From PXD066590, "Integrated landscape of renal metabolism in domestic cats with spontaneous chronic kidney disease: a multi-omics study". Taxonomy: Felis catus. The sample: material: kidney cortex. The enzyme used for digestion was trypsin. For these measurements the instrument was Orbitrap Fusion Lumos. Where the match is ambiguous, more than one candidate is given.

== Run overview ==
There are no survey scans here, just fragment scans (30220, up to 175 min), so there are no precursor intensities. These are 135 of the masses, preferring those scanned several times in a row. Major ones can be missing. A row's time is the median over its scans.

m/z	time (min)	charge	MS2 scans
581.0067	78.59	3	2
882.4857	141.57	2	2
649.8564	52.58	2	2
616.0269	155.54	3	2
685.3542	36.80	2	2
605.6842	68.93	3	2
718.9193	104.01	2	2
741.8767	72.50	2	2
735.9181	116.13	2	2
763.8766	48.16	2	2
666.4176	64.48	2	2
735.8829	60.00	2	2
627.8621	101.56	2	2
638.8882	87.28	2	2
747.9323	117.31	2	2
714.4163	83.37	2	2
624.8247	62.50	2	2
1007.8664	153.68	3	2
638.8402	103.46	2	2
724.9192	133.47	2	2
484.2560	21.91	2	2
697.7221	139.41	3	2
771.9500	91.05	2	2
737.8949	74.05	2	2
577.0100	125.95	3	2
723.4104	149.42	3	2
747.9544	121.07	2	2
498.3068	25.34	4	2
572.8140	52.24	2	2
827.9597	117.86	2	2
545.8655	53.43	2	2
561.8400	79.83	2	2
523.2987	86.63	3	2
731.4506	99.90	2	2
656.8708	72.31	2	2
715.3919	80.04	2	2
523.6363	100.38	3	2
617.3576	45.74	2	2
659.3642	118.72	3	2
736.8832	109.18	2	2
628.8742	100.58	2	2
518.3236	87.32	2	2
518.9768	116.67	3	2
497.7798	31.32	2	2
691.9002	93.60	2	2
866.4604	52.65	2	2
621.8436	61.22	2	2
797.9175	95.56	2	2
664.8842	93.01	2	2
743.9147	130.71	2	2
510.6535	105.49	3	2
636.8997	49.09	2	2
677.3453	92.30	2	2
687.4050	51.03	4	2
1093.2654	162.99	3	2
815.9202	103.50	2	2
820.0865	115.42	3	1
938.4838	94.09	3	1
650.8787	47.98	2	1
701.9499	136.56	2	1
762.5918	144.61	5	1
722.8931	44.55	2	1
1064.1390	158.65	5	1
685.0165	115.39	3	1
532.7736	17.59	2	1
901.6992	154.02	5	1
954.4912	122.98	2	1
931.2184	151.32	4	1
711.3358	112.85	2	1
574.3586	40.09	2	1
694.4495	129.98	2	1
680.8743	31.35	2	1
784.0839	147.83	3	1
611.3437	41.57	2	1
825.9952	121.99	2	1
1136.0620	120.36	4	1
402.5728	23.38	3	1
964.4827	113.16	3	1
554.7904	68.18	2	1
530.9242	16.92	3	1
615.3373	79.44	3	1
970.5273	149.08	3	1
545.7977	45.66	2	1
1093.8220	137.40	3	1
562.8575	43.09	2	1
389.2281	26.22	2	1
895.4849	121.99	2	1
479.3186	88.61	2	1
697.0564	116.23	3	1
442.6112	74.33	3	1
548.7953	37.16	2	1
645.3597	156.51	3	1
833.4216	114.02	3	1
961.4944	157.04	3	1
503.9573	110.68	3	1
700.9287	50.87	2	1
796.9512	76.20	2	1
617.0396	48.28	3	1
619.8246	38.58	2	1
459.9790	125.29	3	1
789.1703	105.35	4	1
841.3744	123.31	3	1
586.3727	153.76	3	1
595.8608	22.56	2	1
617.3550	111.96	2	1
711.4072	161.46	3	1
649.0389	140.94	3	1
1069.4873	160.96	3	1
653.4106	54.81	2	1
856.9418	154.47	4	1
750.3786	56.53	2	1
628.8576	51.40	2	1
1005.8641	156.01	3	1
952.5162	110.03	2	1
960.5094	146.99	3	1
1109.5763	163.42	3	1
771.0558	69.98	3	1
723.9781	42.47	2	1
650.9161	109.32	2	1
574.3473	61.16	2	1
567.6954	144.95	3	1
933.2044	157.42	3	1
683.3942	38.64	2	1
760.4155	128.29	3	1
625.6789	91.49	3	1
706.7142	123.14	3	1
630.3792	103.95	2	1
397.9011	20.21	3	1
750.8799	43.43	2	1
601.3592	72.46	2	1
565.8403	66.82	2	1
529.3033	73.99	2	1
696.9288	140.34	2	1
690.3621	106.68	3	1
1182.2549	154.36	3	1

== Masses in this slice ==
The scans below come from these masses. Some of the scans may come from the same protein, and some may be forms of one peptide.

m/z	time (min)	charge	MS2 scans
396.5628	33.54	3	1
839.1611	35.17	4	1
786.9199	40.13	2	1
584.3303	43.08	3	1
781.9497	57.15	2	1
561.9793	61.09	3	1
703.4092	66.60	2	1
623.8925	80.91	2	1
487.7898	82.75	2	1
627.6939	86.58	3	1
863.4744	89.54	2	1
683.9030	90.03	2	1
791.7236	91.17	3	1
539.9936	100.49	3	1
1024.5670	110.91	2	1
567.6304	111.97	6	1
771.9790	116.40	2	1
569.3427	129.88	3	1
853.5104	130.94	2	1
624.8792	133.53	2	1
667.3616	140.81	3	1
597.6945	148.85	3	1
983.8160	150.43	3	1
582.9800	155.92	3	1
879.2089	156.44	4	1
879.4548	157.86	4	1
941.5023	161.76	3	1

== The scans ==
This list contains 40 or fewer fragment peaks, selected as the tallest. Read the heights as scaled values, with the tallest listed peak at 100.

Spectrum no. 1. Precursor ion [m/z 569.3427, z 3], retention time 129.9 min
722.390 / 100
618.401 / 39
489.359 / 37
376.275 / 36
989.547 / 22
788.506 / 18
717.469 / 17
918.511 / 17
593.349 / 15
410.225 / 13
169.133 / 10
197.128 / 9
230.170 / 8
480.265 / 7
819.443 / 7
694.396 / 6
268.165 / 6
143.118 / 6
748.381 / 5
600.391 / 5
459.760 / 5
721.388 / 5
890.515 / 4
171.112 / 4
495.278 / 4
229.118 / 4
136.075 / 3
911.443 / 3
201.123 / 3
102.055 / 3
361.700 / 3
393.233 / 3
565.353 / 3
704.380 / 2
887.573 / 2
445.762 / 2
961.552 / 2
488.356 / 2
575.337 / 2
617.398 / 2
Matches:
* (+229.16)-YSLEPVAVELK(+229.16) | confident
Source protein: Phosphoglycerate kinase (PGK1, A0ABI7VS79)
Identified fragments: 722.390 (b4); 618.401 (y3); 489.359 (y2); 376.275 (y1); 989.547 (b7); 788.506 (y5); 717.469 (y4); 918.511 (b6); 593.349 (b3); 169.133 (int PV-CO); 197.128 (int PV); 230.170 (cleaved tag); 480.265 (b2); 819.443 (b5); 694.396 (a4); 268.165 (int PVA); 143.118 (int VA-CO); 600.391 (y3-H2O); 890.515 (a6); 171.112 (int VA); 229.118 (int VE); 136.075 (imm Y); 201.123 (int SL); 102.055 (imm E); 393.233 (b1); 565.353 (a3); 704.380 (b4-H2O); 887.573 (y6); 961.552 (a7); 575.337 (b3-H2O)

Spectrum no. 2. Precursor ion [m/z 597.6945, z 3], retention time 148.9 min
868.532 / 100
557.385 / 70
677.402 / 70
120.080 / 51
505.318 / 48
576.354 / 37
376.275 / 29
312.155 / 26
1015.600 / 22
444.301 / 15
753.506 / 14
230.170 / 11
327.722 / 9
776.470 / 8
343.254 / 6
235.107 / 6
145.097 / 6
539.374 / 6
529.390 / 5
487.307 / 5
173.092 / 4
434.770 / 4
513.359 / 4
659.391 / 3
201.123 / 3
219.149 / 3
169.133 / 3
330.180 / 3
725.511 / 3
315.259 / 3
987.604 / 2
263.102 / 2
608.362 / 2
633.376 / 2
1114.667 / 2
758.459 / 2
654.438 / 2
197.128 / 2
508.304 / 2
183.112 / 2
Matches:
* (+229.16)-ITLPVDFVTAEK(+229.16) | confident
Source protein: Phosphoglycerate kinase (PGK1, A0ABI7VS79)
Identified fragments: 868.532 (b6); 557.385 (b3); 677.402 (y4); 120.080 (imm F); 505.318 (y2); 576.354 (y3); 376.275 (y1); 312.155 (int PVD); 1015.600 (b7); 444.301 (b2); 753.506 (b5); 230.170 (cleaved tag); 776.470 (y5); 343.254 (b1); 235.107 (int DF-CO); 145.097 (int TA-CO); 539.374 (b3-H2O); 529.390 (a3); 487.307 (y2-H2O); 173.092 (int TA); 659.391 (y4-H2O); 201.123 (int VT); 169.133 (int PV-CO); 725.511 (a5); 315.259 (a1); 987.604 (a7); 263.102 (int DF); 1114.667 (b8); 758.459 (y5-H2O); 654.438 (b4); 197.128 (int PV); 183.112 (int VT-H2O)

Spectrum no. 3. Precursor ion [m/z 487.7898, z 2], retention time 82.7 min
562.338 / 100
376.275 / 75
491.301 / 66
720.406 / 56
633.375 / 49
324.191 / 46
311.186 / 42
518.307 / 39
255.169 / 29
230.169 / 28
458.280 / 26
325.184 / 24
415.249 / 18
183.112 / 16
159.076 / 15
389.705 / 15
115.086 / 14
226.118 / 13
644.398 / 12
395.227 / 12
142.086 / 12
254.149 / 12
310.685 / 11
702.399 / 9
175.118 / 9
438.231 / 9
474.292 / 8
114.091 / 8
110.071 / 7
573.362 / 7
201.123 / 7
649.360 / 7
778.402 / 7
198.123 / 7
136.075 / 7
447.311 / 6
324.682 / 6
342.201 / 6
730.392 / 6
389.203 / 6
Matches:
* (+42.01)-VLSAADK(+229.16) | confident
Source protein: Hemoglobin subunit alpha (HBA, P07405) (or a close relative)
Identified fragments: 562.338 (y3); 376.275 (y1); 491.301 (y2); 720.406 (y5); 633.375 (y4); 324.191 (b3-H2O); 255.169 (b2); 230.169 (cleaved tag); 183.112 (int LS-H2O); 159.076 (int SA); 395.227 (b4-H2O); 142.086 (b1); 702.399 (y5-H2O); 114.091 (a1); 201.123 (int LS); 342.201 (b3)

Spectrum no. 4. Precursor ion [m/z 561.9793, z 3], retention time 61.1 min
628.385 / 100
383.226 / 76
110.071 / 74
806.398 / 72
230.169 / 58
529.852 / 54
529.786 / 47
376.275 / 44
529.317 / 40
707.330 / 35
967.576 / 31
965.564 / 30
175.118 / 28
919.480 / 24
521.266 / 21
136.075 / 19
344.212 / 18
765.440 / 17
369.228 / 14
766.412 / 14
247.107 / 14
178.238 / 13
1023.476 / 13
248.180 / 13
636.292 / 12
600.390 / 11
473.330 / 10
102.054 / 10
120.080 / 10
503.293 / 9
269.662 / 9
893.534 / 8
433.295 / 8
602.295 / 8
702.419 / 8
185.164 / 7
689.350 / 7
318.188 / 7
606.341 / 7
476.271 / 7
Matches:
* (+229.16)-GIEVHIVADATSSR | confident
Source protein: Isochorismatase domain-containing protein 1 (ISOC1, A0ABI7Y884)
Identified fragments: 628.385 (b4); 383.226 (b5²⁺); 110.071 (imm H); 806.398 (y8); 230.169 (cleaved tag); 529.317 (b3); 707.330 (y7); 175.118 (y1); 919.480 (y9); 521.266 (y5); 765.440 (b5); 636.292 (y6); 600.390 (a4); 102.054 (imm E)

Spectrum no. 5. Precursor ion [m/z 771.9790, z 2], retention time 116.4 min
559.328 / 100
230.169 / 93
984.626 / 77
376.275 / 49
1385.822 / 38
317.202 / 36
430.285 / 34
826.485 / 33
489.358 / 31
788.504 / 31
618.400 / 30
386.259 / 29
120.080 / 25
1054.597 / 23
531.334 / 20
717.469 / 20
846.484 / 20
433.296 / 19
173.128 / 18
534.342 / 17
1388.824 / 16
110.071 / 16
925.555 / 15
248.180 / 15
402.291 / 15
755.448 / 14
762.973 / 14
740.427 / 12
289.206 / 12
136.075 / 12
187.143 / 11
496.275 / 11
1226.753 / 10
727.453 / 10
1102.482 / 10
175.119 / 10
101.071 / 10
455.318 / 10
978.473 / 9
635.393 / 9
Relative to scan 1, the neutral mass is about 163.06 Da lighter. The peaks in common include that scan's y1, y2, y3, y4 and y5. Moved by the same mass: that scan's b2 to 317.202 (b1 here), b3 to 430.285 (b2 here), b4 to 559.328 (b3 here), b6 to 755.448 (b5 here), b7 to 826.485 (b6 here).
Matches:
* (+229.16)-SLEPVAVELK(+229.16) | confident
Source protein: Phosphoglycerate kinase (PGK1, A0ABI7VS79)
Identified fragments: 559.328 (b3); 230.169 (cleaved tag); 984.626 (y7); 376.275 (y1); 317.202 (b1); 430.285 (b2); 826.485 (b6); 489.358 (y2); 788.504 (y5); 618.400 (y3); 1054.597 (b8); 531.334 (a3); 717.469 (y4); 925.555 (b7); 402.291 (a2); 755.448 (b5); 762.973 (p-H2O²⁺); 289.206 (a1); 496.275 (int PVAVE); 1226.753 (y9); 727.453 (a5)

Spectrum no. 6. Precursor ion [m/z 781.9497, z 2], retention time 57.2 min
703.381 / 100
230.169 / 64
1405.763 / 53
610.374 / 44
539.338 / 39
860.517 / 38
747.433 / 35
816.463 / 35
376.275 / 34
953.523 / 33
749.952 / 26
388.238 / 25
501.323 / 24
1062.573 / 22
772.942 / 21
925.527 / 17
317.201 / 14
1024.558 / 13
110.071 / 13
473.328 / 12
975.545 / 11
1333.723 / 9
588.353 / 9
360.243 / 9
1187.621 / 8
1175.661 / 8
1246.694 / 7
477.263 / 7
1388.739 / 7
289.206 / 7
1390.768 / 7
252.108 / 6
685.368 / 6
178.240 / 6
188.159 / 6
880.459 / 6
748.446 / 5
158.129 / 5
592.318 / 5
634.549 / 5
Matches:
* (+229.16)-SALSDLHAYK(+229.16) | confident
Source protein: Hemoglobin subunit alpha (HBA, P07405) (or a close relative)
Identified fragments: 703.381 (b5); 230.169 (cleaved tag); 610.374 (y3); 539.338 (y2); 860.517 (y5); 747.433 (y4); 816.463 (b6); 376.275 (y1); 953.523 (b7); 388.238 (b2); 501.323 (b3); 1062.573 (y7); 772.942 (p-H2O²⁺); 925.527 (a7); 317.201 (b1); 1024.558 (b8); 110.071 (imm H); 473.328 (a3); 975.545 (y6); 588.353 (b4); 360.243 (a2); 1187.621 (b9); 1175.661 (y8); 1246.694 (y9); 477.263 (b7²⁺); 289.206 (a1); 685.368 (b5-H2O)

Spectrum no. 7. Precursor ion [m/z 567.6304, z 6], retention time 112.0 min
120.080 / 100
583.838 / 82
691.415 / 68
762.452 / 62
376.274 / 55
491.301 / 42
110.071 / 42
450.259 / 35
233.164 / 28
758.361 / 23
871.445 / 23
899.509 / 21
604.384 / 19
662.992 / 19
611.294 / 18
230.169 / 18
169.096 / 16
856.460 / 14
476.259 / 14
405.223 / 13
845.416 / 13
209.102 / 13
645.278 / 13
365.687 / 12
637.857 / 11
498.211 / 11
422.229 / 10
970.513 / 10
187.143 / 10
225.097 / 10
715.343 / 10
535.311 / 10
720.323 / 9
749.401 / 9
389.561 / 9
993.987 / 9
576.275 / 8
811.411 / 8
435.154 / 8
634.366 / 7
Matches:
* FLSHC(+57.02)LLVTLAC(+57.02)HHPAEFTPAVHASLDK(+229.16) | confident
Source protein: Hemoglobin subunit alpha (HBA, P07405) (or a close relative)
Identified fragments: 120.080 (imm F); 583.838 (y9²⁺); 691.415 (y4); 762.452 (y5); 376.274 (y1); 491.301 (y2); 110.071 (imm H); 450.259 (y6²⁺); 233.164 (a2); 758.361 (b6); 871.445 (b7); 899.509 (y6); 604.384 (y3); 662.992 (b17³⁺); 230.169 (cleaved tag); 169.096 (int PA); 856.460 (y14²⁺); 476.259 (int PAVHA); 405.223 (int PAVH); 845.416 (b14²⁺); 209.102 (int HA); 645.278 (b5); 498.211 (int LSHC(+57.02)); 970.513 (b8); 225.097 (int SH); 535.311 (y8²⁺); 389.561 (y9³⁺); 993.987 (b17²⁺); 435.154 (int C(+57.02)HH); 634.366 (y10²⁺)

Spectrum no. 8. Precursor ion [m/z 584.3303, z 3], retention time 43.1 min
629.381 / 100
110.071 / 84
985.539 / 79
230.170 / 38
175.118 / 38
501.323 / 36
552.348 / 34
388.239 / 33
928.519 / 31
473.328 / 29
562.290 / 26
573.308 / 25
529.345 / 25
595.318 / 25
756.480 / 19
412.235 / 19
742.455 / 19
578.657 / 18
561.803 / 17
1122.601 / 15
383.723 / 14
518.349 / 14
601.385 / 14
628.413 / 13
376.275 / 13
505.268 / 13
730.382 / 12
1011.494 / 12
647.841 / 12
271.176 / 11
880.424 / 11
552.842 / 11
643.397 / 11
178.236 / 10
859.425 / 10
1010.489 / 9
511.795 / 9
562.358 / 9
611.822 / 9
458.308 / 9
Matches:
* (+229.16)-ASIQHGGENVAAVLR | confident
Source protein: 2-hydroxyacyl-CoA lyase 2 (ILVBL, A0ABI7ZVR3)
Identified fragments: 629.381 (b4); 110.071 (imm H); 985.539 (y10); 230.170 (cleaved tag); 175.118 (y1); 501.323 (b3); 388.239 (b2); 928.519 (y9); 473.328 (a3); 562.290 (b9²⁺); 529.345 (y5); 412.235 (b6²⁺); 742.455 (y7); 578.657 (p-NH3³⁺); 561.803 (y11²⁺); 1122.601 (y11); 383.723 (b5²⁺); 601.385 (a4); 628.413 (y6); 505.268 (b8²⁺); 271.176 (y2-NH3); 611.822 (b10²⁺); 458.308 (y4)
Probable second peptide in the scan: (+229.16)-LVGSGLHEVGAAGEAR (3+), giving 643.397 (b5); 730.382 (y8); 756.480 (b6); 859.425 (y9)

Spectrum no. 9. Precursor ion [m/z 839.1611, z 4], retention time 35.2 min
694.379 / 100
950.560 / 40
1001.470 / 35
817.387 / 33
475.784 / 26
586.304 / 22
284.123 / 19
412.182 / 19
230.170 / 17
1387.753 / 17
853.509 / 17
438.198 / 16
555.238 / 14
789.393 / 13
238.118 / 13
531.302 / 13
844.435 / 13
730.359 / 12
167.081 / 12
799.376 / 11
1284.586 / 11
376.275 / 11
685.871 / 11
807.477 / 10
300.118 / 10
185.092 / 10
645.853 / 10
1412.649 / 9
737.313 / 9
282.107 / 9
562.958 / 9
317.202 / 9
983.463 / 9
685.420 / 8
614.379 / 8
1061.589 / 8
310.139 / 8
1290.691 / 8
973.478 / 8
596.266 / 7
Matches:
* (+229.16)-SPGDGSSPSPADQPSAPSDPPDQPPAAHTK(+229.16) | confident
Source protein: Extended synaptotagmin 1 (ESYT1, A0ABI7ZPZ3)
Identified fragments: 694.379 (y11²⁺); 950.560 (y7); 1001.470 (b9); 817.387 (b7); 475.784 (y7²⁺); 586.304 (b4); 284.123 (int PAD); 412.182 (int PADQ); 230.170 (cleaved tag); 1387.753 (y11); 853.509 (y6); 438.198 (int PPDQ); 555.238 (int PSAPSD); 789.393 (a7); 531.302 (y8-NH3²⁺); 730.359 (b6); 167.081 (int SP-H2O); 799.376 (b7-H2O); 1284.586 (b12); 376.275 (y1); 685.871 (y11-NH3²⁺); 300.118 (int PSD); 185.092 (int SP); 645.853 (y10²⁺); 1412.649 (b13); 282.107 (int PSD-H2O); 562.958 (y14³⁺); 317.202 (b1); 983.463 (b9-H2O); 685.420 (y4); 614.379 (y3); 1061.589 (y8-NH3); 310.139 (int DPP); 1290.691 (y10); 973.478 (a9); 596.266 (int PSPADQ)

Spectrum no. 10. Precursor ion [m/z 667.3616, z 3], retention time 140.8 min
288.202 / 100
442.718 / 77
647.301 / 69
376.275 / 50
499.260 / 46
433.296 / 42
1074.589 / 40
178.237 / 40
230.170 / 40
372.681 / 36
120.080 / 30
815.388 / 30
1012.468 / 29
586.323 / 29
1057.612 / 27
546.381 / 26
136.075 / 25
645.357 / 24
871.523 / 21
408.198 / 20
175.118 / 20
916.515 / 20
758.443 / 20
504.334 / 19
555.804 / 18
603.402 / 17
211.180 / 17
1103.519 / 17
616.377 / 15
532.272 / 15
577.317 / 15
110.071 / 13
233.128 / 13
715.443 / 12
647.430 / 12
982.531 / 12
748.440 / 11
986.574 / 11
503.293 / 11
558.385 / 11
Matches:
* (+229.16)-AC(+57.02)ADPAAGSVILLEN(+0.98)LR | confident
Source protein: Phosphoglycerate kinase (PGK1, A0ABI7VS79)
Identified fragments: 288.202 (y2); 647.301 (b4); 230.170 (cleaved tag); 815.388 (b6); 1012.468 (b9-H2O); 1057.612 (y9); 645.357 (y5); 871.523 (y7); 175.118 (y1); 758.443 (y6); 532.272 (b3)

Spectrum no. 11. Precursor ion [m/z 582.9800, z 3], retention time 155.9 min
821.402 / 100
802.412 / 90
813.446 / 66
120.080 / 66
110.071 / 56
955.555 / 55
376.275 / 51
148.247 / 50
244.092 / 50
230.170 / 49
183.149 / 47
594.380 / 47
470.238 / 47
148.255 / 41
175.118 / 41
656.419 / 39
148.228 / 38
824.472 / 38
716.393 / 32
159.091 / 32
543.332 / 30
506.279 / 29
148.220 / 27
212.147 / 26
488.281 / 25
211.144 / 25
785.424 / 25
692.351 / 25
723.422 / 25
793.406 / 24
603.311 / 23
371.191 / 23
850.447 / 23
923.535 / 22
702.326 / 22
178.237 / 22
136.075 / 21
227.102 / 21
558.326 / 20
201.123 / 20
Matches:
* (+229.16)-FEWELPLDEALR | confident
Source protein: Extended synaptotagmin 1 (ESYT1, A0ABI7ZPZ3)
Identified fragments: 821.402 (b4); 813.446 (y7); 120.080 (imm F); 230.170 (cleaved tag); 175.118 (y1); 716.393 (y6); 159.091 (imm W); 506.279 (b2); 488.281 (y4); 692.351 (b3); 793.406 (a4); 603.311 (y5)

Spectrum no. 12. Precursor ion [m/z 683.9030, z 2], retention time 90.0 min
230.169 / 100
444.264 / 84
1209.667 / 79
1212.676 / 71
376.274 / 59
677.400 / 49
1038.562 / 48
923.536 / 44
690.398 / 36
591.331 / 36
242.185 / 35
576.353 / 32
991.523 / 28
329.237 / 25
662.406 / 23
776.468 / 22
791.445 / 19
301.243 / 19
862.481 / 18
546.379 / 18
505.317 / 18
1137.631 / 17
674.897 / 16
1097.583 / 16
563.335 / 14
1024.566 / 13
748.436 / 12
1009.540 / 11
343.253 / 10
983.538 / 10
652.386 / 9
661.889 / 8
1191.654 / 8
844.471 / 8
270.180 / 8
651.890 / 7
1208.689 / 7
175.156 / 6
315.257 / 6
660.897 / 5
Against scan 2, this peptide measures about 424.27 Da lighter. Recurring here: scan 2's y1, y2, y3, y4 and y5. Shifted by that mass: scan 2's b5 to 329.237 (b1 here), b6 to 444.264 (b2 here), b7 to 591.331 (b3 here), b8 to 690.398 (b4 here).
Matches:
* (+229.16)-VDFVTAEK(+229.16) | confident
Source protein: Phosphoglycerate kinase (PGK1, A0ABI7VS79)
Identified fragments: 230.169 (cleaved tag); 444.264 (b2); 376.274 (y1); 677.400 (y4); 1038.562 (y7); 923.536 (y6); 690.398 (b4); 591.331 (b3); 576.353 (y3); 991.523 (b7); 329.237 (b1); 662.406 (a4); 776.468 (y5); 791.445 (b5); 301.243 (a1); 862.481 (b6); 505.317 (y2); 674.897 (p-H2O²⁺); 563.335 (a3); 844.471 (b6-H2O)

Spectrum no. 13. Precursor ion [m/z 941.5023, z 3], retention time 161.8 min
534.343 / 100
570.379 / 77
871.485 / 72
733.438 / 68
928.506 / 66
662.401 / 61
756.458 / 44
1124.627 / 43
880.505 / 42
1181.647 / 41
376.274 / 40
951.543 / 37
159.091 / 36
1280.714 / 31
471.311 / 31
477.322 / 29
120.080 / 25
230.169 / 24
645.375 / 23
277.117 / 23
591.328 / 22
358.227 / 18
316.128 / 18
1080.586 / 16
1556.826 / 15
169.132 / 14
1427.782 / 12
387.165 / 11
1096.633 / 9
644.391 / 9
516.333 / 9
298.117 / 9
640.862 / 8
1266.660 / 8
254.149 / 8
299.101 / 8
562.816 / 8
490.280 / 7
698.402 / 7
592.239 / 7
Matches:
* (+229.16)-QIVWN(+0.98)GPVGVFEWEAFAQGTK(+229.16) | confident
Source protein: Phosphoglycerate kinase (PGK1, A0ABI7VS79)
Identified fragments: 534.343 (y3); 570.379 (b3); 871.485 (b5); 733.438 (y5); 928.506 (b6); 662.401 (y4); 756.458 (b4); 1124.627 (b8); 880.505 (y6); 1181.647 (b9); 376.274 (y1); 951.543 (y7); 159.091 (imm W); 1280.714 (b10); 471.311 (b2); 477.322 (y2); 120.080 (imm F); 230.169 (cleaved tag); 645.375 (y4-NH3); 277.117 (int FE); 358.227 (b1); 316.128 (int EW); 1080.586 (y8); 1556.826 (b12); 1427.782 (b11); 387.165 (int WEA); 1096.633 (a8); 644.391 (y4-H2O); 516.333 (y3-H2O); 298.117 (int EW-H2O); 1266.660 (y9); 254.149 (int GPV); 592.239 (int FEWE)

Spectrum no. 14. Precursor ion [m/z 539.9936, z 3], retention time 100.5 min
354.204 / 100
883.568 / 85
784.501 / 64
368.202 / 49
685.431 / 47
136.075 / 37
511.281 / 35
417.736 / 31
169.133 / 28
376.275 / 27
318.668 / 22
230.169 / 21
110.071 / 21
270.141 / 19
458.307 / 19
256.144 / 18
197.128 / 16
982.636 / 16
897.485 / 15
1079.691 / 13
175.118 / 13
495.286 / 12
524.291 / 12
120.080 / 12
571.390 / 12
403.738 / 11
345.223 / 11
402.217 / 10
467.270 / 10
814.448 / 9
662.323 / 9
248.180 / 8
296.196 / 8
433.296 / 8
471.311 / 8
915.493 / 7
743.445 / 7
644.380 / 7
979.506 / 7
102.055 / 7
Matches:
* (+229.16)-DGHPVVVNILIGR | confident
Source protein: 2-hydroxyacyl-CoA lyase 2 (ILVBL, A0ABI7ZVR3)
Identified fragments: 883.568 (y8); 784.501 (y7); 368.202 (b5²⁺); 685.431 (y6); 511.281 (a3); 417.736 (b6²⁺); 169.133 (int PV-CO); 318.668 (b4²⁺); 230.169 (cleaved tag); 110.071 (imm H); 270.141 (b3²⁺); 458.307 (y4); 197.128 (int PV); 982.636 (y9); 1079.691 (y10); 175.118 (y1); 524.291 (b8²⁺); 571.390 (y5); 345.223 (y3); 402.217 (b2); 467.270 (b7²⁺); 296.196 (int PVV)

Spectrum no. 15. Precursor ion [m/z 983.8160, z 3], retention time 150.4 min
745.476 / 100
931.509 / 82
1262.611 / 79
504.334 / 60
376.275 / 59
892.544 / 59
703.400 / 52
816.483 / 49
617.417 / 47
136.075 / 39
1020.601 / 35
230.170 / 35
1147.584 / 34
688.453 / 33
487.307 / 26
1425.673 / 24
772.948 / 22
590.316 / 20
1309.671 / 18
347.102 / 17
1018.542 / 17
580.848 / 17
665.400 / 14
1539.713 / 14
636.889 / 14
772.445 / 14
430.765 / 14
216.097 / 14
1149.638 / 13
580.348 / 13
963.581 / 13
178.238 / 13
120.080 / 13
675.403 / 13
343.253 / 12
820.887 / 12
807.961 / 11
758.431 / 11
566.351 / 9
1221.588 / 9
Matches:
* (+229.16)-LC(+57.02)SLLDSEDYNTC(+57.02)EGAFGALQK(+229.16) | confident
Source protein: Importin N-terminal domain-containing protein (TNPO1, A0ABI7YDY2)
Identified fragments: 745.476 (y5); 931.509 (b6); 1262.611 (b9); 504.334 (y2); 376.275 (y1); 892.544 (y6); 703.400 (b4); 816.483 (b5); 617.417 (y3); 136.075 (imm Y); 1020.601 (y8); 230.170 (cleaved tag); 1147.584 (b8); 688.453 (y4); 487.307 (y2-NH3); 1425.673 (b10); 590.316 (b3); 1309.671 (y10); 347.102 (int C(+57.02)EG); 1018.542 (b7); 1539.713 (b11); 216.097 (int NT); 1149.638 (y9); 963.581 (y7); 120.080 (imm F); 675.403 (a4); 343.253 (b1)

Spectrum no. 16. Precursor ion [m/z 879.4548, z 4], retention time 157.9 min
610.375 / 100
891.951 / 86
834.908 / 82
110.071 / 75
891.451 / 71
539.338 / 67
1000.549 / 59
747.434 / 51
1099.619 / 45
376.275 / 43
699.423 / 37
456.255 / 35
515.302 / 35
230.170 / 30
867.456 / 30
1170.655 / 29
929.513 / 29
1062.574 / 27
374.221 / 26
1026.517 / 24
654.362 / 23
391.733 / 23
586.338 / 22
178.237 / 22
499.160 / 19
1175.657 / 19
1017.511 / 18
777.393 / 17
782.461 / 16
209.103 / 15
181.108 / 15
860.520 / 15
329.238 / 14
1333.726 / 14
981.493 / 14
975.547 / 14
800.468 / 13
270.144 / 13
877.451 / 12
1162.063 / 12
Relative to scan 6, this peptide measures about 1951.91 Da heavier. Recurring here: scan 6's y1, y2, y3, y4, y5, y6, y7 and y8.
Matches:
* (+229.16)-VADALTQ(+0.98)AVAHMDDLPTAMSALSDLHAYK(+229.16) | confident
Source protein: Hemoglobin subunit alpha (HBA, P07405) (or a close relative)
Identified fragments: 610.375 (y3); 891.951 (b15²⁺+i); 834.908 (b14²⁺); 110.071 (imm H); 891.451 (b15²⁺); 539.338 (y2); 1000.549 (b8); 747.434 (y4); 1099.619 (b9); 376.275 (y1); 699.423 (b5); 515.302 (b3); 230.170 (cleaved tag); 867.456 (y14²⁺); 1170.655 (b10); 929.513 (b7); 1062.574 (y7); 374.221 (y4²⁺); 654.362 (b11²⁺); 586.338 (b4); 499.160 (int HMDD); 1175.657 (y8); 1017.511 (b18-NH3²⁺); 777.393 (b13²⁺); 782.461 (b6-H2O); 209.103 (int AH); 181.108 (int AH-CO); 860.520 (y5); 329.238 (b1); 1333.726 (y10); 981.493 (b17-H2O²⁺); 975.547 (y6); 800.468 (b6); 270.144 (int PTA); 1162.063 (b21-NH3²⁺)

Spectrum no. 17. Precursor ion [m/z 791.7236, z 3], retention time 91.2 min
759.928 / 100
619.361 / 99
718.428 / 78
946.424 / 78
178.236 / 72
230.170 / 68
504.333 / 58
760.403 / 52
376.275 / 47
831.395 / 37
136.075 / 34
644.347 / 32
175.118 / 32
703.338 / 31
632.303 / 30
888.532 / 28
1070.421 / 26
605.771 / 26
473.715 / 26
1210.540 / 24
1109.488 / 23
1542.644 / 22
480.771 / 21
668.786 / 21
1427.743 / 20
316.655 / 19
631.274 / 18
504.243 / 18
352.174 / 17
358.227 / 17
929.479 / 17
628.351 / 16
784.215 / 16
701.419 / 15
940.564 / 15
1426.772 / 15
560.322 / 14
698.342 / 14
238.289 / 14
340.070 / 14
Matches:
* (+229.16)-GGC(+57.02)QAQDYTSGMGIVN(+0.98)GAK(+229.16) | confident
Source protein: AE binding protein 1 (AEBP1, A0ABI7XDB0)
Identified fragments: 619.361 (y4); 718.428 (y5); 946.424 (b7); 230.170 (cleaved tag); 504.333 (y3); 376.275 (y1); 831.395 (b6); 136.075 (imm Y); 703.338 (b5); 632.303 (b4); 888.532 (y7); 1210.540 (b9); 1109.488 (b8); 1542.644 (b13); 1427.743 (y12); 504.243 (b3)

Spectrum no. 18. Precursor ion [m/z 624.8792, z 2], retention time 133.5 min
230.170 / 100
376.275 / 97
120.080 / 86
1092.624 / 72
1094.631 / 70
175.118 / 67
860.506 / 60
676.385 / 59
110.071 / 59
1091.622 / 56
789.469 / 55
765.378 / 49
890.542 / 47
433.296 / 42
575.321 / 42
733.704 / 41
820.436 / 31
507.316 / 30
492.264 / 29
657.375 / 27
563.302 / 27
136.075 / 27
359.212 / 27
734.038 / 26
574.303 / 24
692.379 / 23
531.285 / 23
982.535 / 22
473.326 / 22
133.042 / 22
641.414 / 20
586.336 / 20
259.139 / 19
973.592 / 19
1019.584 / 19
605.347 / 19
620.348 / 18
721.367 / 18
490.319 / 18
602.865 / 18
Matches:
* (+229.16)-EGFILALTR | confident
Source protein: N-acetyl-D-glucosamine kinase (NAGK, A0ABI7XPT4)
Identified fragments: 230.170 (cleaved tag); 120.080 (imm F); 175.118 (y1); 860.506 (b6); 676.385 (b4); 789.469 (b5); 890.542 (y8); 563.302 (b3); 359.212 (b1); 259.139 (y2-NH3); 973.592 (b7)

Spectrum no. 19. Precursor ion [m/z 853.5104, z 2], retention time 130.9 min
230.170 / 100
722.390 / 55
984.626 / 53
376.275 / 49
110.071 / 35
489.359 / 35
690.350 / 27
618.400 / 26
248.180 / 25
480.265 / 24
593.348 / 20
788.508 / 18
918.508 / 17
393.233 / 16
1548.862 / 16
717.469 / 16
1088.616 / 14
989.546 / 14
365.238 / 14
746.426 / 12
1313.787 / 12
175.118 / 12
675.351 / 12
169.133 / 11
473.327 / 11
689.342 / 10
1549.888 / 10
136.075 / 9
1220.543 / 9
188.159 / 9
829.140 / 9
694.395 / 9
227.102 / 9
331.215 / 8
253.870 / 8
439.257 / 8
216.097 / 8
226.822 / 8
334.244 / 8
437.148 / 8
Same neutral mass as scan 1, at another charge. Shared peaks include scan 1's b4, b6, b7, y1, y2, y3, y4 and y5.
Matches:
* (+229.16)-YSLEPVAVELK(+229.16) | confident
Source protein: Phosphoglycerate kinase (PGK1, A0ABI7VS79)
Identified fragments: 230.170 (cleaved tag); 722.390 (b4); 984.626 (y7); 376.275 (y1); 489.359 (y2); 618.400 (y3); 480.265 (b2); 593.348 (b3); 788.508 (y5); 918.508 (b6); 393.233 (b1); 717.469 (y4); 1088.616 (b8); 989.546 (b7); 365.238 (a1); 1313.787 (y10); 136.075 (imm Y); 694.395 (a4); 227.102 (int EP); 439.257 (int LEPV)

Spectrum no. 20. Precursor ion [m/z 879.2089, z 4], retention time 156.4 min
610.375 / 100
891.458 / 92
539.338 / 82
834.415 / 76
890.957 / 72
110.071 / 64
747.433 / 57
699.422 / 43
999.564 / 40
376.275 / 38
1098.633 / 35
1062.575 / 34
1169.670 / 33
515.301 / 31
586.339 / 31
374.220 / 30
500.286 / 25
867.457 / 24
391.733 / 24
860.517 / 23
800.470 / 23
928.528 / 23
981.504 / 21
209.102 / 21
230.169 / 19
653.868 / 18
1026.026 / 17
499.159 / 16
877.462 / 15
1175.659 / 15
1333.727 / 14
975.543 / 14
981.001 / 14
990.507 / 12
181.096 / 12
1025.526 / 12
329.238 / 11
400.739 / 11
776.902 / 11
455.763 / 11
Against scan 16, this peptide measures about 0.98 Da lighter. Shared peaks include that scan's y4, y4²⁺, y5, y6, y7, y8, y10 and y14²⁺. Shifted by that mass, divided by the ion's charge: that scan's b7 to 928.528, b8 to 999.564, b9 to 1098.633, b10 to 1169.670, b11²⁺ to 653.868.
Matches:
* (+229.16)-VADALTQAVAHMDDLPTAMSALSDLHAYK(+229.16) | confident
Source protein: Hemoglobin subunit alpha (HBA, P07405) (or a close relative)
Identified fragments: 610.375 (y3); 891.458 (b15²⁺+i); 539.338 (y2); 834.415 (b14²⁺); 890.957 (b15²⁺); 110.071 (imm H); 747.433 (y4); 699.422 (b5); 999.564 (b8); 376.275 (y1); 1098.633 (b9); 1062.575 (y7); 1169.670 (b10); 515.301 (b3); 586.339 (b4); 374.220 (y4²⁺); 867.457 (y14²⁺); 860.517 (y5); 800.470 (b6); 928.528 (b7); 981.504 (y16²⁺); 209.102 (int AH); 230.169 (cleaved tag); 653.868 (b11²⁺); 1026.026 (b18²⁺+i); 499.159 (int HMDD); 1175.659 (y8); 1333.727 (y10); 975.543 (y6); 981.001 (b17-H2O²⁺); 1025.526 (b18²⁺); 329.238 (b1); 776.902 (b13²⁺)

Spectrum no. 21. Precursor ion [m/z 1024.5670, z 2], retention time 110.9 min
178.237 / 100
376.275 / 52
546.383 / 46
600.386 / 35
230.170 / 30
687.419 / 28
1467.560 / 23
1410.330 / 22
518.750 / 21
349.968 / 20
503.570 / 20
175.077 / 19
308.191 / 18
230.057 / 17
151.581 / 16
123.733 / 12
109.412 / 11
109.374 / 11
Matches:
* (+229.16)-SLGLSLSGGEQEDAVK(+229.16) | fairly confident
Source protein: N-acetyl-D-glucosamine kinase (NAGK, A0ABI7XPT4)
Identified fragments: 376.275 (y1); 546.383 (y3); 600.386 (b4); 230.170 (cleaved tag); 687.419 (b5)

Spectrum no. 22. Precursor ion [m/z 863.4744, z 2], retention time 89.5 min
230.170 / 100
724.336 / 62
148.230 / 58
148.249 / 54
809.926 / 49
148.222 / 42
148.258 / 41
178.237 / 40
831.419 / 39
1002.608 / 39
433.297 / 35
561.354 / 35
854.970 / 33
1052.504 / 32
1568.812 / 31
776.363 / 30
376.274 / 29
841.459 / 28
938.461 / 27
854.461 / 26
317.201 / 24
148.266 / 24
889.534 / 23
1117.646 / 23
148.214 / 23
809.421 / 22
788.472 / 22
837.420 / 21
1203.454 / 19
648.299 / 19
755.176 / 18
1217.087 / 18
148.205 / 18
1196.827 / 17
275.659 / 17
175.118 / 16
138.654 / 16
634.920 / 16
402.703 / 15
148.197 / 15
Matches:
* (+229.16)-SYEDLTNIQGK(+229.16) | confident
Source protein: Spectrin alpha, erythrocytic 1 (SPTA1, A0ABI7X200)
Identified fragments: 230.170 (cleaved tag); 724.336 (b4); 1002.608 (y7); 433.297 (y2); 561.354 (y3); 854.970 (p-NH3²⁺); 1052.504 (b7); 376.274 (y1); 938.461 (b6); 854.461 (p-H2O²⁺); 317.201 (b1); 889.534 (y6); 1117.646 (y8); 809.421 (a5); 788.472 (y5); 837.420 (b5)

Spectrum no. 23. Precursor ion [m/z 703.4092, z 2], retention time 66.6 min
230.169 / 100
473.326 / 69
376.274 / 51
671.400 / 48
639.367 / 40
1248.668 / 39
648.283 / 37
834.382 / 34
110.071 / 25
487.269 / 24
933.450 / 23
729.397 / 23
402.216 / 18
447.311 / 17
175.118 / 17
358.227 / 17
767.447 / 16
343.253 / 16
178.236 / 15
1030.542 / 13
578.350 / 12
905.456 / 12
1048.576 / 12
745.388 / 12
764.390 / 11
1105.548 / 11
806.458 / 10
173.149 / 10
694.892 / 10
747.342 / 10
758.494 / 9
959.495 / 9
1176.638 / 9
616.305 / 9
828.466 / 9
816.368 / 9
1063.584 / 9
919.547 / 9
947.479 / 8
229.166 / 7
Matches:
* (+229.16)-QEIEVMAK(+229.16) | confident
Source protein: CAAX prenyl protease (ZMPSTE24, A0ABI8AC98)
Identified fragments: 230.169 (cleaved tag); 376.274 (y1); 487.269 (b2); 729.397 (b4); 447.311 (y2); 358.227 (b1); 1030.542 (b7); 578.350 (y3); 1048.576 (y7); 806.458 (y5); 694.892 (p-NH3²⁺); 959.495 (b6); 828.466 (b5); 919.547 (y6)
Probable second peptide in the scan: (+229.16)-GDMDVSVPK(+229.16) (2+), giving 402.216 (b2); 473.326 (y2); 648.283 (b4); 758.494 (y5); 834.382 (b6); 933.450 (b7)

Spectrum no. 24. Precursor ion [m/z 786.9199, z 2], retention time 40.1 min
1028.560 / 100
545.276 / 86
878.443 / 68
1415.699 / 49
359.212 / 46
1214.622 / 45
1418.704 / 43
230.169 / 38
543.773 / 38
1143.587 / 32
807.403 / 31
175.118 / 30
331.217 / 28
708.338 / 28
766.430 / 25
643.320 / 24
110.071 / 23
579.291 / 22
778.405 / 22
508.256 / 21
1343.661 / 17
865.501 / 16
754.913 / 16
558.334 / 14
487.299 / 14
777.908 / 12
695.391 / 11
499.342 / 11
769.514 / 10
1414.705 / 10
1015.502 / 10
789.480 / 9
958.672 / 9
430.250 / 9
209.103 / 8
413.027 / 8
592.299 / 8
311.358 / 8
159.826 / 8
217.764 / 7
Matches:
* (+229.16)-EADYVAHAAQLR | confident
Source protein: Heme-binding protein 1 (HEBP1, A0ABI7ZAW6)
Identified fragments: 1028.560 (y9); 545.276 (b3); 878.443 (b6); 359.212 (b1); 1214.622 (y11); 230.169 (cleaved tag); 543.773 (b8²⁺); 1143.587 (y10); 807.403 (b5); 175.118 (y1); 331.217 (a1); 708.338 (b4); 766.430 (y7); 643.320 (b10²⁺); 110.071 (imm H); 579.291 (b9²⁺); 778.405 (p-NH3²⁺); 508.256 (b7²⁺); 865.501 (y8); 558.334 (y5); 487.299 (y4); 777.908 (p-H2O²⁺); 695.391 (y6); 1015.502 (b7); 430.250 (b2); 209.103 (int AH)

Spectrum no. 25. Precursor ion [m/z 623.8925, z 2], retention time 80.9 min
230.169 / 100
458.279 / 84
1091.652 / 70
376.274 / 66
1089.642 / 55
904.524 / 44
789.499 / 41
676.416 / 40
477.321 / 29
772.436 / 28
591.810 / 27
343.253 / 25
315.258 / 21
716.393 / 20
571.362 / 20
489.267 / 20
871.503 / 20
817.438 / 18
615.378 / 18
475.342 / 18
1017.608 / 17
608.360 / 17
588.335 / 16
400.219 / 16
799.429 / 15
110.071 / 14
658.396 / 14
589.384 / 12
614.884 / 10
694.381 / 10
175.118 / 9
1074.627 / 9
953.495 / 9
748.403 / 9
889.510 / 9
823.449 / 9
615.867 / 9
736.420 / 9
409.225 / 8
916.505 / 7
Matches:
* (+229.16)-LDISNVK(+229.16) | leaning
* (+229.16)-IDISNVK(+229.16) | doubtful
Mass alone cannot separate the I and L versions.
Source protein: RNA helicase (DDX3X, A0ABI7VTC2)
Identified fragments, assuming the first: 230.169 (cleaved tag); 458.279 (b2); 376.274 (y1); 904.524 (y6); 789.499 (y5); 676.416 (y4); 772.436 (b5); 343.253 (b1); 315.258 (a1); 571.362 (b3); 871.503 (b6); 615.378 (p-NH3²⁺); 475.342 (y2); 658.396 (b4); 589.384 (y3); 614.884 (p-H2O²⁺)

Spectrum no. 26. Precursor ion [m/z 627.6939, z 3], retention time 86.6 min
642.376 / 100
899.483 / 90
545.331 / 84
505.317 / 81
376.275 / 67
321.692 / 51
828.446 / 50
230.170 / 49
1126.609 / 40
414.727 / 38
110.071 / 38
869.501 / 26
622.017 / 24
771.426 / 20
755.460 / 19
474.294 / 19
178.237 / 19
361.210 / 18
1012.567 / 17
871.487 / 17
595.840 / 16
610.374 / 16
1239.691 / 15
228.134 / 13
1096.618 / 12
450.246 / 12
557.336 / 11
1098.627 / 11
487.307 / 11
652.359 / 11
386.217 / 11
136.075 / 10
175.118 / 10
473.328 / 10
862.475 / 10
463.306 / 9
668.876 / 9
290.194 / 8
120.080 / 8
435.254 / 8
Matches:
* (+229.16)-MLAPEGALNIHEK(+229.16) | confident
Source protein: Phosphatidylinositol transfer protein alpha isoform (PITPNA, A0ABI8ALN4)
Identified fragments: 899.483 (b7); 545.331 (b3); 505.317 (y2); 376.275 (y1); 321.692 (y3²⁺); 828.446 (b6); 230.170 (cleaved tag); 1126.609 (b9); 110.071 (imm H); 869.501 (y5); 622.017 (p-NH3³⁺); 771.426 (b5); 755.460 (y4); 474.294 (b2); 361.210 (b1); 1012.567 (b8); 871.487 (a7); 1239.691 (b10); 228.134 (int LN); 487.307 (y2-H2O); 668.876 (y10²⁺); 435.254 (y5²⁺)

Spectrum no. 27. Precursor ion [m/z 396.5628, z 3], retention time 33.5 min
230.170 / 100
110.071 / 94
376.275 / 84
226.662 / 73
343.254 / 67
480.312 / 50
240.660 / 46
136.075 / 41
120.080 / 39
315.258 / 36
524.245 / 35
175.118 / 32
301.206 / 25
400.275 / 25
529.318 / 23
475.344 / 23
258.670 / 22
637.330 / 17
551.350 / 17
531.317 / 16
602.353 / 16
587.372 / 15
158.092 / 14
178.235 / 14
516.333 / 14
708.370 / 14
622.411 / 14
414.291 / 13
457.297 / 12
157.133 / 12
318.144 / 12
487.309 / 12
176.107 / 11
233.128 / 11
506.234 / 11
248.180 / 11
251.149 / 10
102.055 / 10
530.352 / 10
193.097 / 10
Matches:
* (+229.16)-IHALEGYR | confident
Source protein: Asparagine--tRNA ligase, cytoplasmic (NARS1, A0ABI7YM19)
Identified fragments: 230.170 (cleaved tag); 110.071 (imm H); 343.254 (b1); 480.312 (b2); 240.660 (b2²⁺); 136.075 (imm Y); 315.258 (a1); 524.245 (y4); 175.118 (y1); 637.330 (y5); 551.350 (b3); 158.092 (y1-NH3); 708.370 (y6); 506.234 (y4-H2O); 102.055 (imm E)

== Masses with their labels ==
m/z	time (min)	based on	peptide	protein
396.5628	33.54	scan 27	(+229.16)-IHALEGYR	NARS1
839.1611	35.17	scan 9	(+229.16)-SPGDGSSPSPADQPSAPSDPPDQPPAAHTK(+229.16)	ESYT1
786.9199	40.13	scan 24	(+229.16)-EADYVAHAAQLR	HEBP1
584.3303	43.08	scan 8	(+229.16)-ASIQHGGENVAAVLR	ILVBL
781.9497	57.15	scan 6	(+229.16)-SALSDLHAYK(+229.16)	HBA (or a close relative)
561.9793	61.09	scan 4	(+229.16)-GIEVHIVADATSSR	ISOC1
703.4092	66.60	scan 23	(+229.16)-QEIEVMAK(+229.16)	ZMPSTE24
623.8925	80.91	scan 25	(+229.16)-LDISNVK(+229.16) (I or L uncertain)	DDX3X
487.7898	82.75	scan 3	(+42.01)-VLSAADK(+229.16)	HBA (or a close relative)
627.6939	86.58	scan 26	(+229.16)-MLAPEGALNIHEK(+229.16)	PITPNA
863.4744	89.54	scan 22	(+229.16)-SYEDLTNIQGK(+229.16)	SPTA1
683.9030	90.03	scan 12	(+229.16)-VDFVTAEK(+229.16)	PGK1
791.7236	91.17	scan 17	(+229.16)-GGC(+57.02)QAQDYTSGMGIVN(+0.98)GAK(+229.16)	AEBP1
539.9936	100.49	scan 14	(+229.16)-DGHPVVVNILIGR	ILVBL
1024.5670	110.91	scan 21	(+229.16)-SLGLSLSGGEQEDAVK(+229.16)	NAGK
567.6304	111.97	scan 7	FLSHC(+57.02)LLVTLAC(+57.02)HHPAEFTPAVHASLDK(+229.16)	HBA (or a close relative)
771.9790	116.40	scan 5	(+229.16)-SLEPVAVELK(+229.16)	PGK1
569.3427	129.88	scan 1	(+229.16)-YSLEPVAVELK(+229.16)	PGK1
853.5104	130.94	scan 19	(+229.16)-YSLEPVAVELK(+229.16)	PGK1
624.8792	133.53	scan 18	(+229.16)-EGFILALTR	NAGK
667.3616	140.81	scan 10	(+229.16)-AC(+57.02)ADPAAGSVILLEN(+0.98)LR	PGK1
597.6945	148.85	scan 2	(+229.16)-ITLPVDFVTAEK(+229.16)	PGK1
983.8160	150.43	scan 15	(+229.16)-LC(+57.02)SLLDSEDYNTC(+57.02)EGAFGALQK(+229.16)	TNPO1
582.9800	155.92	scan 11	(+229.16)-FEWELPLDEALR	ESYT1
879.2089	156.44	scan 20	(+229.16)-VADALTQAVAHMDDLPTAMSALSDLHAYK(+229.16)	HBA (or a close relative)
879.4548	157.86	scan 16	(+229.16)-VADALTQ(+0.98)AVAHMDDLPTAMSALSDLHAYK(+229.16)	HBA (or a close relative)
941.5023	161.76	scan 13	(+229.16)-QIVWN(+0.98)GPVGVFEWEAFAQGTK(+229.16)	PGK1

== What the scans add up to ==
- Scans 1, 2, 5, 10, 12, 13 and 19: 6 peptides of Phosphoglycerate kinase (PGK1, A0ABI7VS79). These scans cover residues 76-86, 107-123, 280-291 and 333-353 of its 417 residues.
- Scans 3, 6, 7, 16 and 20: 4 peptides of Hemoglobin subunit alpha (HBA, P07405). These scans cover residues 1-7, 62-90 and 100-127 of its 141 residues.
- Scans 8 and 14: 2 peptides of 2-hydroxyacyl-CoA lyase 2 (ILVBL, A0ABI7ZVR3). These scans cover residues 66-80 and 670-682 of its 692 residues.
- Scans 9 and 11: 2 peptides of Extended synaptotagmin 1 (ESYT1, A0ABI7ZPZ3). These scans cover residues 4-33 and 1041-1052 of its 1100 residues.
- Scans 18 and 21: 2 peptides of N-acetyl-D-glucosamine kinase (NAGK, A0ABI7XPT4). These scans cover residues 70-85 and 281-289 of its 344 residues.